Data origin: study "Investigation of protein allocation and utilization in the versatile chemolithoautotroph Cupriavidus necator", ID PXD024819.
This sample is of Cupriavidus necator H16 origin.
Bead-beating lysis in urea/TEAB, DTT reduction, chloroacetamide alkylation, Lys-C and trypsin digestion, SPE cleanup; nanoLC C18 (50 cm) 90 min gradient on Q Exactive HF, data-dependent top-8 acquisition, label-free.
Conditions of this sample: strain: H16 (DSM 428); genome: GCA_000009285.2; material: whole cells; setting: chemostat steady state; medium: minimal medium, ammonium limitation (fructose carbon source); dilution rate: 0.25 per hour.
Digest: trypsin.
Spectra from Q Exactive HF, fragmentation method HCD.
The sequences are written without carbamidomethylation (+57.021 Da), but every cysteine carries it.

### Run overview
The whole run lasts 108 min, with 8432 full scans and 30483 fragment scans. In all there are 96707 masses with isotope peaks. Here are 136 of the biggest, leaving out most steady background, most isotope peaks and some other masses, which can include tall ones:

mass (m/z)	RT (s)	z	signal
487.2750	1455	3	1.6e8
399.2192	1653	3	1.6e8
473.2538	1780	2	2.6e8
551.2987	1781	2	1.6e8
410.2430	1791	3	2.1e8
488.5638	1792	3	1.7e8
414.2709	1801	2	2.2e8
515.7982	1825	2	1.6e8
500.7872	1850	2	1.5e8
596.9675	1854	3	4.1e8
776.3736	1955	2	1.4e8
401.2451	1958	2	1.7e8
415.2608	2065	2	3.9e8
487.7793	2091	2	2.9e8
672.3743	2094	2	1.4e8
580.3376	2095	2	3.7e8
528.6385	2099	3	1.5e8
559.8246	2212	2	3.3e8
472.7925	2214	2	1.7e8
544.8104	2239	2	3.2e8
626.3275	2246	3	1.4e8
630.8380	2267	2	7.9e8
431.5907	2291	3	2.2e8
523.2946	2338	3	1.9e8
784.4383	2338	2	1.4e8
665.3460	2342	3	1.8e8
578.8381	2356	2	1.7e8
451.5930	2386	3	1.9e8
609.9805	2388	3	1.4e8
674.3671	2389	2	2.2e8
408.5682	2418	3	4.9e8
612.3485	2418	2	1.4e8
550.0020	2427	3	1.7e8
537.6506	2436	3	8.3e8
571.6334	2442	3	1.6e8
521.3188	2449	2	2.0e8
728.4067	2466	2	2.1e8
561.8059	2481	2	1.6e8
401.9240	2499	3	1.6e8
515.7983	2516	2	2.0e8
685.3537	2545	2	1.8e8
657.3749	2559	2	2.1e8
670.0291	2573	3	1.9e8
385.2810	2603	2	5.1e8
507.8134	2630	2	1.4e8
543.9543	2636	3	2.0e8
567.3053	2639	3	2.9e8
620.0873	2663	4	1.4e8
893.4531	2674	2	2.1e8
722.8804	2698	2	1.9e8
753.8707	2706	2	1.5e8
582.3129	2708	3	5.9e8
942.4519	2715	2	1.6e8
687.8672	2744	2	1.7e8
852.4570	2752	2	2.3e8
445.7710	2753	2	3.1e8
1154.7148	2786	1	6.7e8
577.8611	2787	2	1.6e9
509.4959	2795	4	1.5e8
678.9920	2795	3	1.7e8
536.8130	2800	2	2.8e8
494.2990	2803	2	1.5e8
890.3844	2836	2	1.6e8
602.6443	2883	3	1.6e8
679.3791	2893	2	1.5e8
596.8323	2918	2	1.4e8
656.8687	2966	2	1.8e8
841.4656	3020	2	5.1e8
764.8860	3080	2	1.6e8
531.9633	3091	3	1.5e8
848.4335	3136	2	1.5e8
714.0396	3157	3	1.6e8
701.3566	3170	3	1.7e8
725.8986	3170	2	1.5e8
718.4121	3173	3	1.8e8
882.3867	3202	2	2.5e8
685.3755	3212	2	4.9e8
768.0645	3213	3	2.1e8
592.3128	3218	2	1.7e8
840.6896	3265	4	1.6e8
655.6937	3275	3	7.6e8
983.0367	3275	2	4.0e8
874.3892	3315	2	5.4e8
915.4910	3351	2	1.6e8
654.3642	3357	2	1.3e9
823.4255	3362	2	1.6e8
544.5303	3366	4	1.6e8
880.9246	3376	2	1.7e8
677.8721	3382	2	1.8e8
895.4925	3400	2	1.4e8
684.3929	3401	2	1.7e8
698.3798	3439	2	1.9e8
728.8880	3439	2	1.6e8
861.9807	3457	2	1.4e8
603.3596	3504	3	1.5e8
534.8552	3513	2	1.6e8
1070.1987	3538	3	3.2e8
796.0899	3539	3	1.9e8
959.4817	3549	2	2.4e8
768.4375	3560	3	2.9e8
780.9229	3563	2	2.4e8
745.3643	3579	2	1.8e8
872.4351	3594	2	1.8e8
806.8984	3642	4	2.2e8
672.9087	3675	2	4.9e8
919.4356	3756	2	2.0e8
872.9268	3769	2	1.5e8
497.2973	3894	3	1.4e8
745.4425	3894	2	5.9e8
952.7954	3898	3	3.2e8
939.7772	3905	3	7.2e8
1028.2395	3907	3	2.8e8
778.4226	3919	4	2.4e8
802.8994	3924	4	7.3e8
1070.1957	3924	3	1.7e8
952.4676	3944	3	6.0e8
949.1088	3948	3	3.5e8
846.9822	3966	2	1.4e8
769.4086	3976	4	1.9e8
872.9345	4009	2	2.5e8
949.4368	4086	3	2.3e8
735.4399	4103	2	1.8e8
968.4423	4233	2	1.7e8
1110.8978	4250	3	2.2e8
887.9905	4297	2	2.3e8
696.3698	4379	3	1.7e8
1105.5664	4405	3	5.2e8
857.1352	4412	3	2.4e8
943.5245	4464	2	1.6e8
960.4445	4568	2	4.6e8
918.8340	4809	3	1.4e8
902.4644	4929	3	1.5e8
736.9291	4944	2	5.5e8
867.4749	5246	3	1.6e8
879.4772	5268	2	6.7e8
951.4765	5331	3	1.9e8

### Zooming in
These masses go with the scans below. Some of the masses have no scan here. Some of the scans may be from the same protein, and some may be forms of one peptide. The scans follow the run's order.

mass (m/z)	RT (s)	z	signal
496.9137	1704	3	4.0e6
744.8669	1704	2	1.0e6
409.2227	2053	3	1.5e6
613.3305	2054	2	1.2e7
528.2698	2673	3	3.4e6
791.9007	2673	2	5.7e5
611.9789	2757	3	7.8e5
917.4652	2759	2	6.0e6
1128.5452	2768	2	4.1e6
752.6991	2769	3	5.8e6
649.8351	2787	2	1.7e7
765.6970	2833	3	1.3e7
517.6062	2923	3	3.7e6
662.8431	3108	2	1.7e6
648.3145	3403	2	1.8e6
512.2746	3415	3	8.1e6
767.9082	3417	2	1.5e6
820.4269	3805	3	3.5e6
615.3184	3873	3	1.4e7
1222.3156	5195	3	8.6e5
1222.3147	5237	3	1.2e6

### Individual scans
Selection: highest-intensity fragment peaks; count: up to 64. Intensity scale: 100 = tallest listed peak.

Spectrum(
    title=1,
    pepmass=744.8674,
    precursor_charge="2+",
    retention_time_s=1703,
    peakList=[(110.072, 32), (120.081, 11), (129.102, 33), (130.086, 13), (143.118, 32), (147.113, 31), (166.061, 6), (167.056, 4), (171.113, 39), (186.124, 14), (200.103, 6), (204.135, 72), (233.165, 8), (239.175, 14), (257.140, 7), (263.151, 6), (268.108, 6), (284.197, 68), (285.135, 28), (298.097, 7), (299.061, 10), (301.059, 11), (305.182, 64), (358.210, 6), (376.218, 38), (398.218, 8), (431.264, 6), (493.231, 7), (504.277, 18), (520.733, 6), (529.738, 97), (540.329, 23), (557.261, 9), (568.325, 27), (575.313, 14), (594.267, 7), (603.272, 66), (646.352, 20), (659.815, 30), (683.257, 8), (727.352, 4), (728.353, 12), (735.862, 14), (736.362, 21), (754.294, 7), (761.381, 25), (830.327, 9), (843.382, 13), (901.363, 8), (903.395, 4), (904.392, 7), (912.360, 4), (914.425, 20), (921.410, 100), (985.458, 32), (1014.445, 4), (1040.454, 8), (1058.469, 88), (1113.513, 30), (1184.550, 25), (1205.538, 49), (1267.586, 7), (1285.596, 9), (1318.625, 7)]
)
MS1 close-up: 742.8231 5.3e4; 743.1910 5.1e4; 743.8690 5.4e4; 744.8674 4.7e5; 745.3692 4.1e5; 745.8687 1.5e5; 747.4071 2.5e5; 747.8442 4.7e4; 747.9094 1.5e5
Peak labels: 110.072 [H immonium], 120.081 [F immonium], 129.102 [y_1-H2O+], 130.086 [y_1-NH3+], 143.118 [a_2+], 147.113 [y_1+], 171.113 [b_2+], 186.124 [y_2-H2O+], 200.103 [internal AQ], 204.135 [y_2+], 257.140 [internal FH-CO], 284.197 [b_3+], 285.135 [internal FH], 298.097 [internal HC], 305.182 [y_3+], 358.210 [y_4-H2O+], 376.218 [y_4+], 398.218 [internal IFH], 431.264 [b_4+], 493.231 [b_9++], 504.277 [y_5+], 520.733 [y_10-H2O++], 529.738 [y_10++], 540.329 [a_5+], 557.261 [b_10++], 568.325 [b_5+], 575.313 [y_6+], 594.267 [y_11-H2O++], 603.272 [y_11++], 646.352 [y_7+], 659.815 [y_12++], 728.353 [b_6+], 735.862 [prec-H2O++], 736.362 [prec-H2O++ isotope], 761.381 [y_8+], 843.382 [b_7+], 903.395 [y_9-H2O+], 904.392 [y_9-NH3+], 914.425 [b_8+], 921.410 [y_9+], 985.458 [b_9+], 1040.454 [y_10-H2O+], 1058.469 [y_10+], 1113.513 [b_10+], 1184.550 [b_11+], 1205.538 [y_11+], 1267.586 [b_12-H2O+], 1285.596 [b_12+], 1318.625 [y_12+]
Sequence: GIIFHCDAAQATGK (confidence 0.99)
Source protein: Cysteine desulfurase IscS (iscS, Q0KCH2)

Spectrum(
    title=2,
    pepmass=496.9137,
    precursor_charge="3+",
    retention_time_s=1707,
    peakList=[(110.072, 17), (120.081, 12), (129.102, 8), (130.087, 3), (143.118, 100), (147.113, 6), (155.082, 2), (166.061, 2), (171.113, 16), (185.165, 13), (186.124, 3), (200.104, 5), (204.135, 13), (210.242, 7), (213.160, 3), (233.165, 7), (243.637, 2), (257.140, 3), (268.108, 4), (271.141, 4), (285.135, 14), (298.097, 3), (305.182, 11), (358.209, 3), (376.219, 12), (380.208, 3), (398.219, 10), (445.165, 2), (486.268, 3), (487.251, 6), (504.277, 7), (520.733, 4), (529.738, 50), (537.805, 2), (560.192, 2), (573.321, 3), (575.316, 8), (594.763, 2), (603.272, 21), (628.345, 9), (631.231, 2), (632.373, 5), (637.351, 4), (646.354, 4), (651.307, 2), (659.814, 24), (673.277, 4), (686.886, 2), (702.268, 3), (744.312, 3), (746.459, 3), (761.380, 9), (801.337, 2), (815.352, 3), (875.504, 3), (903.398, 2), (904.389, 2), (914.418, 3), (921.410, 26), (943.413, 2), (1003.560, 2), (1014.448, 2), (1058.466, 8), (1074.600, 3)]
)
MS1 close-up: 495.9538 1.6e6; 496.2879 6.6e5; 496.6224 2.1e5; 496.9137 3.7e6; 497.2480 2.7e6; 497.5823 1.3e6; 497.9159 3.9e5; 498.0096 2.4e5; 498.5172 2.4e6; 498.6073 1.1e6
Same neutral mass as scan 1, in a different charge state and at about the same time. Recurring here: scan 1's y_6+, y_7+, y_8+, y_9+, y_10+, y_10++, y_11++ and y_12++.
Peak labels: 110.072 [H immonium], 120.081 [F immonium], 129.102 [y_1-H2O+], 130.087 [y_1-NH3+], 143.118 [a_2+], 147.113 [y_1+], 171.113 [b_2+], 186.124 [y_2-H2O+], 200.104 [internal AQ], 204.135 [y_2+], 243.637 [y_5-H2O++], 257.140 [internal FH-CO], 271.141 [internal AAQ], 285.135 [internal FH], 298.097 [internal HC], 305.182 [y_3+], 358.209 [y_4-H2O+], 376.219 [y_4+], 398.219 [internal IFH], 445.165 [internal FHC], 486.268 [y_5-H2O+], 487.251 [y_5-NH3+], 504.277 [y_5+], 520.733 [y_10-H2O++], 529.738 [y_10++], 560.192 [internal FHCD], 575.316 [y_6+], 594.763 [y_11-NH3++], 603.272 [y_11++], 628.345 [y_7-H2O+], 646.354 [y_7+], 651.307 [y_12-NH3++], 659.814 [y_12++], 761.380 [y_8+], 903.398 [y_9-H2O+], 904.389 [y_9-NH3+], 914.418 [b_8+], 921.410 [y_9+], 1058.466 [y_10+]
Sequence: GIIFHCDAAQATGK (confidence 0.99)
Source protein: Cysteine desulfurase IscS (iscS, Q0KCH2)

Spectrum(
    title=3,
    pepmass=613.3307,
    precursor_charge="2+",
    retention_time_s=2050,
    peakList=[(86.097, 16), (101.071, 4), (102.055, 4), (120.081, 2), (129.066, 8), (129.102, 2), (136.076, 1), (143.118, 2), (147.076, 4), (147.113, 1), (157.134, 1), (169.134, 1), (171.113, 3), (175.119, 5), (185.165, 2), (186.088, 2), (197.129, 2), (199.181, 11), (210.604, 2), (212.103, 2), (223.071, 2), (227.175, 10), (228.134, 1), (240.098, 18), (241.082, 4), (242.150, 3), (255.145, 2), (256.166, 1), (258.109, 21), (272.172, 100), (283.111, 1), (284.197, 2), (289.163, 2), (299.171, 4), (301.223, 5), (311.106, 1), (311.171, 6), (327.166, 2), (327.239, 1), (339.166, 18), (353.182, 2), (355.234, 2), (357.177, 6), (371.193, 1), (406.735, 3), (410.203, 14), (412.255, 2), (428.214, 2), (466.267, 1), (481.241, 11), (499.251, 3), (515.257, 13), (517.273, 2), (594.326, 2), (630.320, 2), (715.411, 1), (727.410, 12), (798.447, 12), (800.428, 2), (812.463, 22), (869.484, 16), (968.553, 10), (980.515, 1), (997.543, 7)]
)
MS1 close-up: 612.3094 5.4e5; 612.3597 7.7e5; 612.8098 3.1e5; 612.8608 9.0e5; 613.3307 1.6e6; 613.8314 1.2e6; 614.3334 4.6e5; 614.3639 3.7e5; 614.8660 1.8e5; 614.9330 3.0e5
Peak labels: 86.097 [L/I immonium], 101.071 [Q immonium], 102.055 [a_1+], 129.066 [internal GA], 143.118 [internal VA-CO], 171.113 [internal VA], 175.119 [y_1+], 228.134 [internal QV], 240.098 [b_2-H2O+], 241.082 [b_2-NH3+], 242.150 [internal VAA], 255.145 [y_2-NH3+], 256.166 [internal AAL], 258.109 [b_2+], 272.172 [y_2+], 284.197 [internal ALV], 299.171 [internal QVA], 339.166 [b_3-H2O+], 355.234 [internal VAAL], 357.177 [b_3+], 410.203 [b_4-H2O+], 428.214 [b_4+], 481.241 [b_5-H2O+], 499.251 [b_5+], 515.257 [y_5+], 594.326 [b_6-H2O+], 727.410 [y_7+], 798.447 [y_8+], 869.484 [y_9+], 968.553 [y_10+]
Sequence: EQVAALVGADPR (confidence 0.99)
Source protein: Cysteine desulfurase IscS (iscS, Q0KCH2)

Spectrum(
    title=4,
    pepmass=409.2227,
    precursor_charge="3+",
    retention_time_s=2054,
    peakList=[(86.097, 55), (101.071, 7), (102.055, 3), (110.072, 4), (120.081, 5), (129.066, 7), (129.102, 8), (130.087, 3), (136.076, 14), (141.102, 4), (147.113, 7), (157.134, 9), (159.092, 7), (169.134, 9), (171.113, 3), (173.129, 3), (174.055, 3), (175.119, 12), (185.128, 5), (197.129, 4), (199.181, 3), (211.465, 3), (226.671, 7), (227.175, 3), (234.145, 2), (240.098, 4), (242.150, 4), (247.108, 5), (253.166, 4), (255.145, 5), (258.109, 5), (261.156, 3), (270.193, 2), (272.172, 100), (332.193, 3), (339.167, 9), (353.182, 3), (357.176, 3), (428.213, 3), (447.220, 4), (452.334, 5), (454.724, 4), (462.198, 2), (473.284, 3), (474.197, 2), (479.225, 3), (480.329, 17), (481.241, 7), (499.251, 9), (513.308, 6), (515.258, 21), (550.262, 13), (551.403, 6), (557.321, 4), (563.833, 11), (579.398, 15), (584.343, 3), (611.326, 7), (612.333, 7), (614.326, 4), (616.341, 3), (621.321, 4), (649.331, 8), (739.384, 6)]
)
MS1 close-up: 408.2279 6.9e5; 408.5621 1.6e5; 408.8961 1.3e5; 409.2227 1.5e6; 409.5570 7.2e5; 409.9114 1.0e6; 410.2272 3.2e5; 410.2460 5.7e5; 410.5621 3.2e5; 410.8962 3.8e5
Same neutral mass as scan 3, in a different charge state and at about the same time. Shared peaks include scan 3's b_2+, b_3+, b_4+, b_5+, y_1+, y_2+ and y_5+.
Peak labels: 86.097 [L/I immonium], 101.071 [Q immonium], 102.055 [a_1+], 129.066 [internal GA], 157.134 [internal AL-CO], 171.113 [internal VA], 175.119 [y_1+], 185.128 [internal AL], 240.098 [b_2-H2O+], 242.150 [internal VAA], 255.145 [y_2-NH3+], 258.109 [b_2+], 272.172 [y_2+], 339.167 [b_3-H2O+], 357.176 [b_3+], 428.213 [b_4+], 481.241 [b_5-H2O+], 499.251 [b_5+], 515.258 [y_5+], 584.343 [a_6+], 612.333 [b_6+], 614.326 [y_6+]
Sequence: EQVAALVGADPR (confidence 0.99)
Source protein: Cysteine desulfurase IscS (iscS, Q0KCH2)

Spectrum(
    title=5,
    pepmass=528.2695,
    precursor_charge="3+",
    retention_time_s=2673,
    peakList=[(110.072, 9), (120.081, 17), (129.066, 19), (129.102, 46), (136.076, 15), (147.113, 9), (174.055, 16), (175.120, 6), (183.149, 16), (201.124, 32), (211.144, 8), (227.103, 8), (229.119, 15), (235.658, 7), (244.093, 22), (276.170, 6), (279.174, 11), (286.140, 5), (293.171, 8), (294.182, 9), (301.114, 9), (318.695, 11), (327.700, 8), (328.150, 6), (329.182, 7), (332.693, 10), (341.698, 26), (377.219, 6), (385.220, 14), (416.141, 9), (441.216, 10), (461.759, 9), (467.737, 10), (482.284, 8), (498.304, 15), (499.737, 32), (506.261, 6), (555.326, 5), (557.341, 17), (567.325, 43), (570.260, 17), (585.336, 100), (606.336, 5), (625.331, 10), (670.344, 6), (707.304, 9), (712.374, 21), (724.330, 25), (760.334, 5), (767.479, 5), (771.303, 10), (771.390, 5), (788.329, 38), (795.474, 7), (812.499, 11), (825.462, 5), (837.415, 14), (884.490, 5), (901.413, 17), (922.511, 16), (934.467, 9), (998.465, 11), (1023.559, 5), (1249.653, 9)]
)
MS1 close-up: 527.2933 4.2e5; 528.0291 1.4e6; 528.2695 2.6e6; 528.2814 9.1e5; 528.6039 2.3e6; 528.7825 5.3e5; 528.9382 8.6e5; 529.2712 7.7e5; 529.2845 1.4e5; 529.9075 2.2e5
Peak labels: 120.081 [F immonium], 129.102 [y_1-H2O+], 147.113 [y_1+], 183.149 [internal PL-CO], 201.124 [internal LS], 211.144 [internal PL], 229.119 [internal DL], 276.170 [y_2-H2O+], 293.171 [b_5++], 294.182 [y_2+], 332.693 [b_6-H2O++], 341.698 [b_6++], 377.219 [y_3-CH4SO+], 385.220 [b_3+], 441.216 [y_3+], 467.737 [y_7-CH4SO++], 498.304 [b_4+], 499.737 [y_7++], 506.261 [y_4-CH4SO+], 557.341 [a_5+], 567.325 [b_5-H2O+], 570.260 [y_4+], 585.336 [b_5+], 724.330 [y_5-CH4SO+], 767.479 [a_7+], 771.303 [y_5-NH3+], 788.329 [y_5+], 795.474 [b_7+], 837.415 [y_6-CH4SO+], 901.413 [y_6+], 934.467 [y_7-CH4SO+], 998.465 [y_7+]
Sequence: LRDLSPLW(diox)EM(ox)FK (confidence 0.90)
Source protein: Cysteine desulfurase IscS (iscS, Q0KCH2)

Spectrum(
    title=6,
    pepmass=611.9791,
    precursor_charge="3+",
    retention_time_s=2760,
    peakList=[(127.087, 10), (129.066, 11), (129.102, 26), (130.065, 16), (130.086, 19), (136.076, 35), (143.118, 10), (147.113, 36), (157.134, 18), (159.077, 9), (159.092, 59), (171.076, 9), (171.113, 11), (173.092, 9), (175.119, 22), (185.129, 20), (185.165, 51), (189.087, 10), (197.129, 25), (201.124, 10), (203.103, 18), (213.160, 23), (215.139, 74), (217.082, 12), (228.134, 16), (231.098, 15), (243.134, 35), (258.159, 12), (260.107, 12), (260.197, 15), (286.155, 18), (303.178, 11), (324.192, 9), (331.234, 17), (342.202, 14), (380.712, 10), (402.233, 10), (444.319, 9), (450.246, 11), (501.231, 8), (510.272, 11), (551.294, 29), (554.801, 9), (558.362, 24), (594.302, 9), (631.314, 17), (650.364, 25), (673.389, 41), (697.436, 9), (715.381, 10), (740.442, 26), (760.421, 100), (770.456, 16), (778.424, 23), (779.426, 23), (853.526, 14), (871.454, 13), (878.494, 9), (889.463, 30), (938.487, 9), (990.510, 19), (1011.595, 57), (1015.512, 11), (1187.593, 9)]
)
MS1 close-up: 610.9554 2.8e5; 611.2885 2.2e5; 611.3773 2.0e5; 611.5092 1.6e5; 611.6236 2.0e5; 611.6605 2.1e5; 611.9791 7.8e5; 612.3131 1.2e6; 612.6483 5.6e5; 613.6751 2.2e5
Peak labels: 129.066 [internal GA], 129.102 [y_1-H2O+], 130.086 [y_1-NH3+], 147.113 [y_1+], 157.134 [internal LA-CO], 159.092 [W immonium], 171.076 [internal TS-H2O], 173.092 [internal AT], 185.129 [internal LA], 185.165 [internal IV-CO], 189.087 [internal TS], 203.103 [internal TE-CO], 213.160 [internal IV], 215.139 [a_2+], 217.082 [internal ES], 228.134 [internal NL], 231.098 [internal TE], 243.134 [b_2+], 258.159 [internal VW-CO], 260.197 [y_2+], 286.155 [internal VW], 324.192 [b_3-H2O+], 331.234 [y_3+], 342.202 [b_3+], 380.712 [y_7++], 444.319 [y_4+], 510.272 [b_4-H2O+], 558.362 [y_5+], 594.302 [y_12-H2O++], 673.389 [y_6+], 760.421 [y_7+], 871.454 [y_8-H2O+], 889.463 [y_8+], 990.510 [y_9+], 1187.593 [y_12-H2O+]
Sequence: EIVWTSGATESDNLAIK (confidence 0.99)
Source protein: Cysteine desulfurase IscS (iscS, Q0KCH2) (or a close relative)

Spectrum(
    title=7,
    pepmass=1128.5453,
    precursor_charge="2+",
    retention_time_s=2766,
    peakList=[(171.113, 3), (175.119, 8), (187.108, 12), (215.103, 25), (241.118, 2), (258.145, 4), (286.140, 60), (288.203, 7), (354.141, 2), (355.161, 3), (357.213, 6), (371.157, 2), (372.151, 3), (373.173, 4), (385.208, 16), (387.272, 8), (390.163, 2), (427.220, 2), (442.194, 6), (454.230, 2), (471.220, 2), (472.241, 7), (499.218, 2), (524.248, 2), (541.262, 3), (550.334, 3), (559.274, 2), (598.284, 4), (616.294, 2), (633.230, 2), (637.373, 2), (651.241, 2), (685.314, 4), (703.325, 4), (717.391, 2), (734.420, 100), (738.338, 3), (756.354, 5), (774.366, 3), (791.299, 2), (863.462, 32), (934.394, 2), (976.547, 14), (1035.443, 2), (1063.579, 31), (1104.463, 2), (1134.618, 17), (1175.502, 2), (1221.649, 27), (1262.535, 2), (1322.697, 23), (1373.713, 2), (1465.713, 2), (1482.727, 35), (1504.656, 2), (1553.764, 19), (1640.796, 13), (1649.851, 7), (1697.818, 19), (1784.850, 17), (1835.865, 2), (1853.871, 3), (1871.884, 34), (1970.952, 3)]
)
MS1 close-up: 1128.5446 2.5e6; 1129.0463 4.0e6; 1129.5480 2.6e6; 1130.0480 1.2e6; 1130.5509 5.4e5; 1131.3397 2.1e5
Peak labels: 171.113 [internal VA], 175.119 [y_1+], 187.108 [a_2+], 215.103 [b_2+], 258.145 [a_3+], 286.140 [b_3+], 288.203 [y_2+], 357.213 [a_4+], 385.208 [b_4+], 387.272 [y_3+], 427.220 [internal SLEP], 454.230 [b_5-H2O+], 472.241 [b_5+], 541.262 [b_6-H2O+], 550.334 [y_4+], 559.274 [b_6+], 598.284 [b_7-H2O+], 616.294 [b_7+], 637.373 [y_5+], 685.314 [b_8-H2O+], 703.325 [b_8+], 717.391 [y_6-NH3+], 734.420 [y_6+], 756.354 [b_9-H2O+], 774.366 [b_9+], 863.462 [y_7+], 934.394 [b_10+], 976.547 [y_8+], 1035.443 [b_11+], 1063.579 [y_9+], 1104.463 [b_12-H2O+], 1134.618 [y_10+], 1175.502 [b_13-H2O+], 1221.649 [y_11+], 1262.535 [b_14-H2O+], 1322.697 [y_12+], 1465.713 [y_13-NH3+], 1482.727 [y_13+], 1504.656 [b_16-H2O+], 1553.764 [y_14+], 1640.796 [y_15+], 1697.818 [y_16+], 1784.850 [y_17+], 1853.871 [y_18-H2O+], 1871.884 [y_18+], 1970.952 [y_19+]
Sequence: DVAVSSGSACTSASLEPSYVLR (confidence 0.99)
Source protein: Cysteine desulfurase IscS (iscS, Q0KCH2)

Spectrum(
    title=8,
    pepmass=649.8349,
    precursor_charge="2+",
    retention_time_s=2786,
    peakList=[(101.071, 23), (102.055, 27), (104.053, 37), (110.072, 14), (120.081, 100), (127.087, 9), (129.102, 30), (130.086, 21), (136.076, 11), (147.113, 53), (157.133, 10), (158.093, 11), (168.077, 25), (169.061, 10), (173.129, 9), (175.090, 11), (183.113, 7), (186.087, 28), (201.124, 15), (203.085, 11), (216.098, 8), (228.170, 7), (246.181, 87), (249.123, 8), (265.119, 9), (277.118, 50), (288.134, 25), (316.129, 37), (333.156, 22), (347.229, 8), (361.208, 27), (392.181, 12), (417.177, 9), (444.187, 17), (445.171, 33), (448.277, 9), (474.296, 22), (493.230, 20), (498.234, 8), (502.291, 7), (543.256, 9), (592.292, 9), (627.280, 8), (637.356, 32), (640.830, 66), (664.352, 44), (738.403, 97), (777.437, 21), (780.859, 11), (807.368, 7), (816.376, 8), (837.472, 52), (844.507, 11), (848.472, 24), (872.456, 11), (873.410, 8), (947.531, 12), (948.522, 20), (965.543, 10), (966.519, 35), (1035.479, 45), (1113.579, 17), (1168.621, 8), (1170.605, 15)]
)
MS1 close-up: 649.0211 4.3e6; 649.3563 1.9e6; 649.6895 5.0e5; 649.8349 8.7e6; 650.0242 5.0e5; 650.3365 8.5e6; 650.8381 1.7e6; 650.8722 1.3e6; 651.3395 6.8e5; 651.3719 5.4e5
Peak labels: 101.071 [a_1+], 102.055 [E immonium], 120.081 [F immonium], 129.102 [y_1-H2O+], 130.086 [y_1-NH3+], 136.076 [Y immonium], 147.113 [y_1+], 158.093 [a_2+], 168.077 [b_2-H2O+], 169.061 [b_2-NH3+], 173.129 [internal VT-CO], 183.113 [internal VT-H2O], 186.087 [b_2+], 201.124 [internal VT], 228.170 [y_2-H2O+], 246.181 [y_2+], 249.123 [internal FE-CO], 265.119 [internal TY], 277.118 [internal FE], 316.129 [b_3-NH3+], 333.156 [b_3+], 361.208 [y_3+], 392.181 [internal YLD], 444.187 [b_4-H2O+], 445.171 [b_4-NH3+], 474.296 [y_4+], 493.230 [internal EVTY], 543.256 [b_5-H2O+], 637.356 [y_5+], 640.830 [prec-H2O++], 738.403 [y_6+], 807.368 [b_7-H2O+], 837.472 [y_7+], 966.519 [y_8+], 1035.479 [b_9-H2O+], 1113.579 [y_9+], 1170.605 [y_10+]
Sequence: QGFEVTYLDVK (confidence 0.99)
Source protein: Cysteine desulfurase IscS (iscS, Q0KCH2)
Probable co-eluting peptide: VGILHSLSGTMAISETSLK (3+), giving 347.229 [y_3+], 448.277 [y_4+], 664.352 [y_6+], 777.437 [y_7+], 848.472 [y_8+], 965.543 [b_10+]

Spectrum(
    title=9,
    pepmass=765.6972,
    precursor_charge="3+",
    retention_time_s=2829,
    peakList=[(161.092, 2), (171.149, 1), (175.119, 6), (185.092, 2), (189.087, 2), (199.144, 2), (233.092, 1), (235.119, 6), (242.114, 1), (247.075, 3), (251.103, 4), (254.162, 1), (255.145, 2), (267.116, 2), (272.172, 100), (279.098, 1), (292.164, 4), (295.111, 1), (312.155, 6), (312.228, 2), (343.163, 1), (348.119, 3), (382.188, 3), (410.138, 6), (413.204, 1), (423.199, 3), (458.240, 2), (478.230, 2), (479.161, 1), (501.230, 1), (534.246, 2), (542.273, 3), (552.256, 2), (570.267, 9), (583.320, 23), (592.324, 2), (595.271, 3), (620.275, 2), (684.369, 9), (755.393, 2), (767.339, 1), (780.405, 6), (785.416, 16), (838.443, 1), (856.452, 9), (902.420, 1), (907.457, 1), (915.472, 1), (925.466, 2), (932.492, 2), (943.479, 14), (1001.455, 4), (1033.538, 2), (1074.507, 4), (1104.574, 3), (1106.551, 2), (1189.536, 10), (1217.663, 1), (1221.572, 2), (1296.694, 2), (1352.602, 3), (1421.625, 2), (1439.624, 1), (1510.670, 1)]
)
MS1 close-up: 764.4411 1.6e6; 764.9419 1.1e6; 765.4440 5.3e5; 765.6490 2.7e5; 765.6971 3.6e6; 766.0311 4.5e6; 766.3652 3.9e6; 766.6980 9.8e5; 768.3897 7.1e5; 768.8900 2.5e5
Peak labels: 161.092 [a_2+], 175.119 [y_1+], 189.087 [b_2+], 233.092 [internal YS-H2O], 235.119 [internal PH], 247.075 [internal MD], 251.103 [internal YS], 254.162 [y_2-H2O+], 255.145 [y_2-NH3+], 267.116 [internal YM-CO], 272.172 [y_2+], 279.098 [internal DY], 292.164 [y_5++], 295.111 [internal YM], 312.155 [internal PVD], 382.188 [internal PHF], 410.138 [internal YMD], 413.204 [internal TPVD], 423.199 [b_4+], 542.273 [a_5+], 552.256 [b_5-H2O+], 570.267 [b_5+], 583.320 [y_5+], 592.324 [internal PHFPI], 595.271 [b_10++], 620.275 [internal PIYMD], 684.369 [y_6+], 780.405 [b_7+], 785.416 [y_7+], 838.443 [y_8-H2O+], 856.452 [y_8+], 1074.507 [b_9+], 1106.551 [y_10+], 1189.536 [b_10+], 1221.572 [y_11+], 1352.602 [b_11+], 1421.625 [b_12-H2O+], 1439.624 [b_12+], 1510.670 [b_13+]
Sequence: STPHFPIYMDYSATTPVDPR (confidence 0.99)
Source protein: Cysteine desulfurase IscS (iscS, Q0KCH2)

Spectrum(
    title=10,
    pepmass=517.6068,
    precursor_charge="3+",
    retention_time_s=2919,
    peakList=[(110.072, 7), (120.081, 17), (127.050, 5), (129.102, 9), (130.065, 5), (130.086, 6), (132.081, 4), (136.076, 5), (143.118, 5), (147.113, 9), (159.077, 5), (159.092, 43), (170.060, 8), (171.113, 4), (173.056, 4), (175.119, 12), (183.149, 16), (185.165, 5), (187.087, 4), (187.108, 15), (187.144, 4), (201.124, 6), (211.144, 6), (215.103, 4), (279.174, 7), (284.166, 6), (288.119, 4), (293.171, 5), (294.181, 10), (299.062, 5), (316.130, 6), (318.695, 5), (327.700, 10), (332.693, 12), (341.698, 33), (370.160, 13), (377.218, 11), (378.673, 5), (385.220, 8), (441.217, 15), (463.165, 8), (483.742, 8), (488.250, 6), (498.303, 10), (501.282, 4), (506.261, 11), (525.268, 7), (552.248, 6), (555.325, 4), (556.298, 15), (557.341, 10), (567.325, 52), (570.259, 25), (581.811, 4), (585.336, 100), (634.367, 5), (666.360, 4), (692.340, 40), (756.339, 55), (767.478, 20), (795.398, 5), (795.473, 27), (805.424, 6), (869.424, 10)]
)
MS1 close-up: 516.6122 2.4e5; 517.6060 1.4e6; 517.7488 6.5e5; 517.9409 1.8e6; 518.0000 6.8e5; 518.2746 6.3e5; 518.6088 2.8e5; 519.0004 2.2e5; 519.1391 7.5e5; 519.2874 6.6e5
Relative to scan 5, the neutral mass is about 31.99 Da lighter. Shared peaks include scan 5's b_5+, b_5++, b_6++, b_7+, y_1+, y_2+, y_3+ and y_4+. Shifted by that mass, divided by the ion's charge: that scan's y_5+ to 756.339, y_6+ to 869.424, y_7++ to 483.742.
Peak labels: 120.081 [F immonium], 129.102 [y_1-H2O+], 130.086 [y_1-NH3+], 147.113 [y_1+], 159.092 [W immonium], 183.149 [internal PL-CO], 201.124 [internal LS], 211.144 [internal PL], 284.166 [b_5-H2O++], 293.171 [b_5++], 294.181 [y_2+], 316.130 [internal WE], 332.693 [b_6-H2O++], 341.698 [b_6++], 370.160 [y_5-NH3++], 377.218 [y_3-CH4SO+], 378.673 [y_5++], 385.220 [b_3+], 441.217 [y_3+], 463.165 [internal WEM(ox)], 483.742 [y_7++], 498.303 [b_4+], 506.261 [y_4-CH4SO+], 552.248 [y_4-H2O+], 557.341 [a_5+], 567.325 [b_5-H2O+], 570.259 [y_4+], 585.336 [b_5+], 692.340 [y_5-CH4SO+], 756.339 [y_5+], 767.478 [a_7+], 795.473 [b_7+], 805.424 [y_6-CH4SO+], 869.424 [y_6+]
Sequence: LRDLSPLWEM(ox)FK (confidence 0.99)
Source protein: Cysteine desulfurase IscS (iscS, Q0KCH2)

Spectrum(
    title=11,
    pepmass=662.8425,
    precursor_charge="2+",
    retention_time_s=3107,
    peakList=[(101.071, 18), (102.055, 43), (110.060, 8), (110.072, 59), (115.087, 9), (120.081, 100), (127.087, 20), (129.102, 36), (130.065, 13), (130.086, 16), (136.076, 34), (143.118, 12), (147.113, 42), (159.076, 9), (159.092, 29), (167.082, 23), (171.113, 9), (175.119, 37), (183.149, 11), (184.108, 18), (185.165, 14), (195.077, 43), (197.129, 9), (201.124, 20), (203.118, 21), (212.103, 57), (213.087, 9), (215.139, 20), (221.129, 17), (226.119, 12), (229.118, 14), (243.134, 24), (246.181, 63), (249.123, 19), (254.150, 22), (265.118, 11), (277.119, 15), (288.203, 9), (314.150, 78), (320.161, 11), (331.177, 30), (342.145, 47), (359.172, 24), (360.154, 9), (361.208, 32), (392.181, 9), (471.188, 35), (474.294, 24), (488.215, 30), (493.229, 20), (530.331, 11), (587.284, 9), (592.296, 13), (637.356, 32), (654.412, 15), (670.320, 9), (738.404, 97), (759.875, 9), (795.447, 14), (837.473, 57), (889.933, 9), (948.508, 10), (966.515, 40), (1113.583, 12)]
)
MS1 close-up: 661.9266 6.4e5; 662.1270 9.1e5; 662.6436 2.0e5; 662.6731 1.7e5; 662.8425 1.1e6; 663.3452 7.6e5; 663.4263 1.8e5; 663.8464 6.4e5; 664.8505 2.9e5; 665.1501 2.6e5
Against scan 8, the neutral mass is about 26.02 Da heavier. Recurring here: scan 8's y_2+, y_3+, y_4+, y_5+, y_6+, y_7+, y_8+ and y_9+. Shifted by that mass: scan 8's b_2+ to 212.103, b_3+ to 359.172.
Peak labels: 101.071 [Q immonium], 102.055 [E immonium], 120.081 [F immonium], 127.087 [a_1+], 129.102 [y_1-H2O+], 130.086 [y_1-NH3+], 136.076 [Y immonium], 147.113 [y_1+], 184.108 [a_2+], 195.077 [b_2-NH3+], 201.124 [internal VT], 212.103 [b_2+], 229.118 [internal EV], 246.181 [y_2+], 249.123 [internal FE-CO], 265.118 [internal TY], 277.119 [internal FE], 331.177 [a_3+], 342.145 [b_3-NH3+], 359.172 [b_3+], 361.208 [y_3+], 392.181 [internal YLD], 471.188 [b_4-NH3+], 474.294 [y_4+], 488.215 [b_4+], 493.229 [internal EVTY], 587.284 [b_5+], 637.356 [y_5+], 670.320 [b_6-H2O+], 738.404 [y_6+], 837.473 [y_7+], 948.508 [y_8-H2O+], 966.515 [y_8+], 1113.583 [y_9+]
Sequence: (+26)-QGFEVTYLDVK (confidence 0.80)
Source protein: Cysteine desulfurase IscS (iscS, Q0KCH2), if the peptide is right

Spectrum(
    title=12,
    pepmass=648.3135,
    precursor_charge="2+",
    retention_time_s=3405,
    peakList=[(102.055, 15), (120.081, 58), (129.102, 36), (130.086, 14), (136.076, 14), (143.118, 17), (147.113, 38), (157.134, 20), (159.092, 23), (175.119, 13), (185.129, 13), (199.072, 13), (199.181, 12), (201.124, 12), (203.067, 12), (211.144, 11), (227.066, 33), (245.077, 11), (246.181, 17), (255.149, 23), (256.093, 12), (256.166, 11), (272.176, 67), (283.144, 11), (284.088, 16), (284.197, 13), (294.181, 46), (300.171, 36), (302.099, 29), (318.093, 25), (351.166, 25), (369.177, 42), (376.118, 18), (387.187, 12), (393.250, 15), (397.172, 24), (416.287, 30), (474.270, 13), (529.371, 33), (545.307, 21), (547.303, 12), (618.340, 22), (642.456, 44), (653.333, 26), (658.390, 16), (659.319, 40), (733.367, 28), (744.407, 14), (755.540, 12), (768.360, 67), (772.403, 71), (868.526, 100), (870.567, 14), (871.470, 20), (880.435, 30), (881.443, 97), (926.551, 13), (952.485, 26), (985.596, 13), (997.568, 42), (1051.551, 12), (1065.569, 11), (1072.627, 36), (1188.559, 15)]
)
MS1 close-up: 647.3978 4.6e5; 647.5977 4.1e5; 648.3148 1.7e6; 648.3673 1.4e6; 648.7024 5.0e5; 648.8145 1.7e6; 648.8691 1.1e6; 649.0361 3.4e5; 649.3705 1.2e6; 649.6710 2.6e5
Peak labels: 102.055 [a_1+], 120.081 [F immonium], 129.102 [y_1-H2O+], 130.086 [y_1-NH3+], 147.113 [y_1+], 227.066 [b_2-H2O+], 245.077 [b_2+], 284.088 [b_3-H2O+], 284.197 [internal GLL], 294.181 [y_2+], 302.099 [b_3+], 376.118 [internal DME], 393.250 [y_3+], 397.172 [b_4-H2O+], 653.333 [y_5+], 768.360 [y_6+], 881.443 [y_7+], 1051.551 [y_9+]
Sequence: EN(deam)GLLDMEVFK (confidence 0.98)
Source protein: Cysteine desulfurase IscS (iscS, Q0KCH2)

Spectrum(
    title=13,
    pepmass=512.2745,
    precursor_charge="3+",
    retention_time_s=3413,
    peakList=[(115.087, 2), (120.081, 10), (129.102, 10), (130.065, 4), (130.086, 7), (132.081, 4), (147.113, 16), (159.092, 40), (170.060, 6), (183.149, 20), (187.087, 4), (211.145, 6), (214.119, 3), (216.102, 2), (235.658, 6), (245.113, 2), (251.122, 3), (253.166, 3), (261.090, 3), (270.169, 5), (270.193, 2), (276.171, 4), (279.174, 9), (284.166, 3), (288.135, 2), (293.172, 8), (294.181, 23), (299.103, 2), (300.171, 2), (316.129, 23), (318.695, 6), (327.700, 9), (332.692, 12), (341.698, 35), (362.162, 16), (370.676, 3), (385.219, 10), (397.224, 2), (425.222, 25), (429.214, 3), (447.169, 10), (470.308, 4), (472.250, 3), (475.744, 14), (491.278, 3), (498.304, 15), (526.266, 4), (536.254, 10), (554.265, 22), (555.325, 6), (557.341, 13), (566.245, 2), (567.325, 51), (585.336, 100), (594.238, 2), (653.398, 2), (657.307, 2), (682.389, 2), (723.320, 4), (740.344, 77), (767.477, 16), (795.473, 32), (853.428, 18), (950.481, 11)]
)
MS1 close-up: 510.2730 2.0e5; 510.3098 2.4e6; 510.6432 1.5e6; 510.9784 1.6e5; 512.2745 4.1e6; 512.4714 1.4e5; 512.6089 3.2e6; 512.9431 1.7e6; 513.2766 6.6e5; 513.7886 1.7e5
Compared with scan 10, this peptide measures about 16.00 Da lighter. The peaks in common include scan 10's b_3+, b_4+, b_5+, b_5++, b_6++, b_7+, y_1+ and y_2+. Shifted by that mass, divided by the ion's charge: that scan's y_3+ to 425.222, y_4+ to 554.265, y_5+ to 740.344, y_5++ to 370.676, y_6+ to 853.428.
Peak labels: 120.081 [F immonium], 129.102 [y_1-H2O+], 130.086 [y_1-NH3+], 147.113 [y_1+], 159.092 [W immonium], 183.149 [internal PL-CO], 211.145 [internal PL], 253.166 [b_2-NH3+], 261.090 [internal EM], 270.193 [b_2+], 276.171 [y_2-H2O+], 284.166 [b_5-H2O++], 288.135 [internal WE-CO], 293.172 [b_5++], 294.181 [y_2+], 300.171 [internal LW], 316.129 [internal WE], 332.692 [b_6-H2O++], 341.698 [b_6++], 362.162 [y_5-NH3++], 370.676 [y_5++], 385.219 [b_3+], 397.224 [internal PLW], 425.222 [y_3+], 429.214 [internal LWE], 447.169 [internal WEM], 470.308 [a_4+], 472.250 [internal RDLS], 475.744 [y_7++], 491.278 [b_8++], 498.304 [b_4+], 526.266 [internal PLWE], 536.254 [y_4-H2O+], 554.265 [y_4+], 557.341 [a_5+], 567.325 [b_5-H2O+], 585.336 [b_5+], 594.238 [internal WEMF], 657.307 [internal PLWEM], 682.389 [b_6+], 723.320 [y_5-NH3+], 740.344 [y_5+], 767.477 [a_7+], 795.473 [b_7+], 853.428 [y_6+], 950.481 [y_7+]
Sequence: LRDLSPLWEMFK (confidence 0.99)
Source protein: Cysteine desulfurase IscS (iscS, Q0KCH2)

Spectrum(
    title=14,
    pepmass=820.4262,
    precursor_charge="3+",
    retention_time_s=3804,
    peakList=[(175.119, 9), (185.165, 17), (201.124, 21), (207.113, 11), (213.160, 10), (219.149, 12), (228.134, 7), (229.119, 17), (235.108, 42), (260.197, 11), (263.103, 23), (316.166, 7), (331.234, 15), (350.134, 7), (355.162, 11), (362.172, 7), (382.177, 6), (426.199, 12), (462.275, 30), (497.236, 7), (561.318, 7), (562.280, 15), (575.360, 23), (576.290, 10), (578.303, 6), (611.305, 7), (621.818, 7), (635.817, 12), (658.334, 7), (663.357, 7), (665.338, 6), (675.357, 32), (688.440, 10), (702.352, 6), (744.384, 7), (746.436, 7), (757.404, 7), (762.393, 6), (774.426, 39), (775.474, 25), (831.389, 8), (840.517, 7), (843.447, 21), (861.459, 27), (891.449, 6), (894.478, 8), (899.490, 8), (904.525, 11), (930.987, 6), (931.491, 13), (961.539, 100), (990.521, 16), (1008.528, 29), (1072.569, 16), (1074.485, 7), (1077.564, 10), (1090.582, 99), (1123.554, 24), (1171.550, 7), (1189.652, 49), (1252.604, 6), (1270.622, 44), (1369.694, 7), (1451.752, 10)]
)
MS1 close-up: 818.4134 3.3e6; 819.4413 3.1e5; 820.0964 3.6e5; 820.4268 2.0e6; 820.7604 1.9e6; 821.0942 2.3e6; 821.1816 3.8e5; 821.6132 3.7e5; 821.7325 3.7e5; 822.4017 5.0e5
Peak labels: 201.124 [internal SL], 207.113 [internal SF-CO], 228.134 [internal NL], 229.119 [internal VE], 235.108 [internal SF], 260.197 [y_2+], 263.103 [internal FN(deam)], 316.166 [internal IMA], 331.234 [y_3+], 350.134 [internal SFN(deam)], 362.172 [internal N(deam)FV], 462.275 [y_4+], 561.318 [b_5+], 562.280 [b_10++], 575.360 [y_5+], 576.290 [internal PHNLN], 635.817 [b_11++], 658.334 [b_6-NH3+], 675.357 [b_6+], 688.440 [y_6+], 746.436 [a_7+], 757.404 [b_7-NH3+], 774.426 [b_7+], 775.474 [y_7+], 843.447 [b_8-H2O+], 861.459 [b_8+], 904.525 [y_8+], 961.539 [y_9+], 990.521 [b_9-H2O+], 1008.528 [b_9+], 1072.569 [y_10-H2O+], 1090.582 [y_10+], 1123.554 [b_10+], 1189.652 [y_11+], 1252.604 [b_11-H2O+], 1270.622 [b_11+], 1369.694 [b_12+], 1451.752 [y_13+]
Sequence: VPHNLNVSFN(deam)FVEGESLIMAIK (confidence 0.99)
Source protein: Cysteine desulfurase IscS (iscS, Q0KCH2)

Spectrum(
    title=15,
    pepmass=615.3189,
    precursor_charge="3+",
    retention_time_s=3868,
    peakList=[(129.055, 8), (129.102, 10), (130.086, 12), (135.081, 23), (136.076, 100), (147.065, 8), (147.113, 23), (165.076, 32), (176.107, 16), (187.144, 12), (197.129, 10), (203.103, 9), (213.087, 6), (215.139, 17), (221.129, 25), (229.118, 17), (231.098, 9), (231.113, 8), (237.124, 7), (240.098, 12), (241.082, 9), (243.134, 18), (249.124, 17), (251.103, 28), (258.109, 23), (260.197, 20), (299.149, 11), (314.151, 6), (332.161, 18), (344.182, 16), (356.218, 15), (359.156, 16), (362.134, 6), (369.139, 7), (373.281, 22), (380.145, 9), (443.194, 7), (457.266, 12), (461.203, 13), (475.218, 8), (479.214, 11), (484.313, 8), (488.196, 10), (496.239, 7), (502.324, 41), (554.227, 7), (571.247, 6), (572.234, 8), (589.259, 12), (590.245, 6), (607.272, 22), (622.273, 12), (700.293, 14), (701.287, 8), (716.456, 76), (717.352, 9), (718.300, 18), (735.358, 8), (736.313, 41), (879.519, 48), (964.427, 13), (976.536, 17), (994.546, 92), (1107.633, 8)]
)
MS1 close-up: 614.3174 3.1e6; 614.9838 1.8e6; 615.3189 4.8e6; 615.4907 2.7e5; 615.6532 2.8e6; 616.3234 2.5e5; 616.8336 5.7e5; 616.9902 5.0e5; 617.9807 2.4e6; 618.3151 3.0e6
Peak labels: 129.102 [y_1-H2O+], 130.086 [y_1-NH3+], 136.076 [Y immonium], 147.113 [y_1+], 187.144 [y_3++], 197.129 [internal TI-H2O], 203.103 [internal TT], 213.087 [internal TE-H2O], 215.139 [internal TI], 221.129 [a_2+], 229.118 [internal ID], 231.098 [internal TE], 231.113 [b_2-H2O+], 240.098 [internal EQ-H2O], 243.134 [internal EI], 249.124 [b_2+], 258.109 [internal EQ], 260.197 [y_2+], 332.161 [b_3-H2O+], 344.182 [internal TIE], 356.218 [internal IEL], 359.156 [internal TEQ], 362.134 [internal DYT-H2O], 373.281 [y_3+], 380.145 [internal DYT], 457.266 [internal TIEL], 461.203 [b_4-H2O+], 479.214 [b_4+], 484.313 [y_4-H2O+], 488.196 [internal TEQE], 502.324 [y_4+], 589.259 [b_5-H2O+], 590.245 [b_5-NH3+], 607.272 [b_5+], 716.456 [y_6+], 718.300 [b_6-H2O+], 736.313 [b_6+], 879.519 [y_7+], 964.427 [b_8+], 976.536 [y_8-H2O+], 994.546 [y_8+], 1107.633 [y_9+]
Sequence: FTTEQEIDYTIELLK at M+1 (confidence 0.99)
Source protein: Cysteine desulfurase IscS (iscS, Q0KCH2)

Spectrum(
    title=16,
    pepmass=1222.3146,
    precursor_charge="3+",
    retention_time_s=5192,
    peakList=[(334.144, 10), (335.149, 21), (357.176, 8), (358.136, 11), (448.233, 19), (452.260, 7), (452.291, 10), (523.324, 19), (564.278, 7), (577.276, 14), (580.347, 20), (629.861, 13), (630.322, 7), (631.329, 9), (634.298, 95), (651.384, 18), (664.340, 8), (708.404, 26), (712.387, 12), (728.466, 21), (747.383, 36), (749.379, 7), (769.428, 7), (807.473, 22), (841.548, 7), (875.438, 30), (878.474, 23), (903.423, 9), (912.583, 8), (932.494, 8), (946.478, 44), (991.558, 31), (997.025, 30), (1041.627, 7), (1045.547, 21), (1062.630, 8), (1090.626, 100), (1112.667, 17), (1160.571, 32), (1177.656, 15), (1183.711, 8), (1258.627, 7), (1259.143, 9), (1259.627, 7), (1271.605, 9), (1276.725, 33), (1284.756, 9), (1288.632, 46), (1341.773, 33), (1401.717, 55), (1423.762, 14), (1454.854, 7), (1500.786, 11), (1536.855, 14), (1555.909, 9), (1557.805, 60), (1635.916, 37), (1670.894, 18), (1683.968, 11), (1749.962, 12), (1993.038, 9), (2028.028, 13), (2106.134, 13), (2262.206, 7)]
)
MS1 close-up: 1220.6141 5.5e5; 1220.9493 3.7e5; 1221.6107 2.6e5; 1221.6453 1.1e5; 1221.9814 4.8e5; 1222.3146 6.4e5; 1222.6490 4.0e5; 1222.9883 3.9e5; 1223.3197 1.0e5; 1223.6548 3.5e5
Peak labels: 335.149 [y_2+], 357.176 [internal NEI], 358.136 [internal NNE], 448.233 [y_3+], 452.260 [b_4-H2O+], 577.276 [y_4+], 634.298 [y_5+], 664.340 [b_6-H2O+], 747.383 [y_6+], 875.438 [y_7+], 878.474 [b_8-H2O+], 946.478 [y_8+], 991.558 [b_9-H2O+], 1045.547 [y_9+], 1090.626 [b_10-H2O+], 1160.571 [y_10+], 1177.656 [b_11-H2O+], 1271.605 [y_11-NH3+], 1276.725 [b_12-H2O+], 1288.632 [y_11+], 1401.717 [y_12+], 1500.786 [y_13+], 1557.805 [y_14+], 1670.894 [y_15+], 2028.028 [y_18+]
Sequence: Q(deam)ALRPDTILVSVMLVNNEIGVIQDVAQIGEICR (confidence 0.75) / QALRPDTILVSVMLVN(deam)NEIGVIQDVAQIGEICR (confidence 0.10) / QALRPDTILVSVMLVNN(deam)EIGVIQDVAQIGEICR (confidence 0.05)
Source protein: Cysteine desulfurase IscS (iscS, Q0KCH2)

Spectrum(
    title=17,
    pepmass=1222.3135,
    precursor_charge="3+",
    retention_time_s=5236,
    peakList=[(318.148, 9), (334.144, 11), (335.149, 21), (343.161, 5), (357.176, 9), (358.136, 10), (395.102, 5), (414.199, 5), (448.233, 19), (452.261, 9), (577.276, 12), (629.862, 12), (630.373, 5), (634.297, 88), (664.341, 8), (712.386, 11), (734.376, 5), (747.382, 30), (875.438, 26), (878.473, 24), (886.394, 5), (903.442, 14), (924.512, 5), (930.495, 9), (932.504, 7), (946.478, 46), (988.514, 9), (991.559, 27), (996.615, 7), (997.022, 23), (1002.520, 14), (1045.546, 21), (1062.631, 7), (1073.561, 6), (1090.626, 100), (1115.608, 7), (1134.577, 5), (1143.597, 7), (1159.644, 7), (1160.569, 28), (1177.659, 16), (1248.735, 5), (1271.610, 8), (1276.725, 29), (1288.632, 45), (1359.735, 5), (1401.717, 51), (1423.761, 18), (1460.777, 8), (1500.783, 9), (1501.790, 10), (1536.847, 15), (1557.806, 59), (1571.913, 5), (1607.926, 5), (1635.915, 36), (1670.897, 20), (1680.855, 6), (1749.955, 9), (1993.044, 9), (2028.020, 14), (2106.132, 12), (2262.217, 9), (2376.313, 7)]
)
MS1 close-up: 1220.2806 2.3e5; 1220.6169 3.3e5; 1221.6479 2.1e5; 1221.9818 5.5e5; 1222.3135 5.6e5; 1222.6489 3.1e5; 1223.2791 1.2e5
Peak labels: 318.148 [internal SVM], 335.149 [y_2+], 343.161 [internal QDV], 357.176 [internal NEI], 358.136 [internal NNE], 414.199 [internal NEIG], 448.233 [y_3+], 452.261 [b_4-H2O+], 577.276 [y_4+], 634.297 [y_5+], 664.341 [b_6-H2O+], 747.382 [y_6+], 875.438 [y_7+], 878.473 [b_8-H2O+], 924.512 [b_17-H2O++], 946.478 [y_8+], 991.559 [b_9-H2O+], 1045.546 [y_9+], 1090.626 [b_10-H2O+], 1160.569 [y_10+], 1177.659 [b_11-H2O+], 1271.610 [y_11-NH3+], 1276.725 [b_12-H2O+], 1288.632 [y_11+], 1401.717 [y_12+], 1500.783 [y_13+], 1501.790 [y_13+ isotope], 1557.806 [y_14+], 1670.897 [y_15+], 2028.020 [y_18+]
Sequence: Q(deam)ALRPDTILVSVMLVNNEIGVIQDVAQIGEICR (confidence 0.45) / QALRPDTILVSVMLVNNEIGVIQDVAQIGEICR at M+1 (confidence 0.20) / QALRPDTILVSVMLVN(deam)NEIGVIQDVAQIGEICR (confidence 0.15) / QALRPDTILVSVMLVNN(deam)EIGVIQDVAQIGEICR (confidence 0.10)
Deamidation and a 13C precursor both add about 1 Da.
Source protein: Cysteine desulfurase IscS (iscS, Q0KCH2)

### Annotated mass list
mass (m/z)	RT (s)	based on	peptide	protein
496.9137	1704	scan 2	GIIFHCDAAQATGK	iscS
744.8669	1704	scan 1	GIIFHCDAAQATGK	iscS
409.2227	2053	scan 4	EQVAALVGADPR	iscS
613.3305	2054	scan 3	EQVAALVGADPR	iscS
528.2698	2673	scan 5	LRDLSPLW(diox)EM(ox)FK	iscS
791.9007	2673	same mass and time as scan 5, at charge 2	LRDLSPLW(diox)EM(ox)FK	iscS
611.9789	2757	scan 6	EIVWTSGATESDNLAIK	iscS (or a close relative)
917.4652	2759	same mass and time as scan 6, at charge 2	EIVWTSGATESDNLAIK	iscS (or a close relative)
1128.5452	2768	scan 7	DVAVSSGSACTSASLEPSYVLR	iscS
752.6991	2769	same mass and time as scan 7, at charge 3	DVAVSSGSACTSASLEPSYVLR	iscS
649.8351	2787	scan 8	QGFEVTYLDVK	iscS
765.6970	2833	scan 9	STPHFPIYMDYSATTPVDPR	iscS
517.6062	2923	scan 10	LRDLSPLWEM(ox)FK	iscS
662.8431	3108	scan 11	(+26)-QGFEVTYLDVK (uncertain)	iscS, if the peptide is right
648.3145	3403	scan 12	EN(deam)GLLDMEVFK	iscS
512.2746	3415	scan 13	LRDLSPLWEMFK	iscS
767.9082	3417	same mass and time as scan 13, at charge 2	LRDLSPLWEMFK	iscS
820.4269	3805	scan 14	VPHNLNVSFN(deam)FVEGESLIMAIK	iscS
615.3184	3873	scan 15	FTTEQEIDYTIELLK at M+1	iscS
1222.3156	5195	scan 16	Q(deam)ALRPDTILVSVMLVNNEIGVIQDVAQIGEICR (uncertain)	iscS
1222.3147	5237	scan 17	Q(deam)ALRPDTILVSVMLVNNEIGVIQDVAQIGEICR (uncertain)	iscS

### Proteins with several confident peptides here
- Scans 1, 2, 3, 4, 5, 6, 7, 8, 9, 10, 12, 13, 14, 15, 16 and 17: 11 peptides of Cysteine desulfurase IscS (iscS, Q0KCH2). These scans cover residues 2-21, 57-85, 118-172, 175-188, 298-341, 361-375 and 381-392 of its 405 residues. 1 of the peptides could also come from a close relative. Scan 11 may belong here too.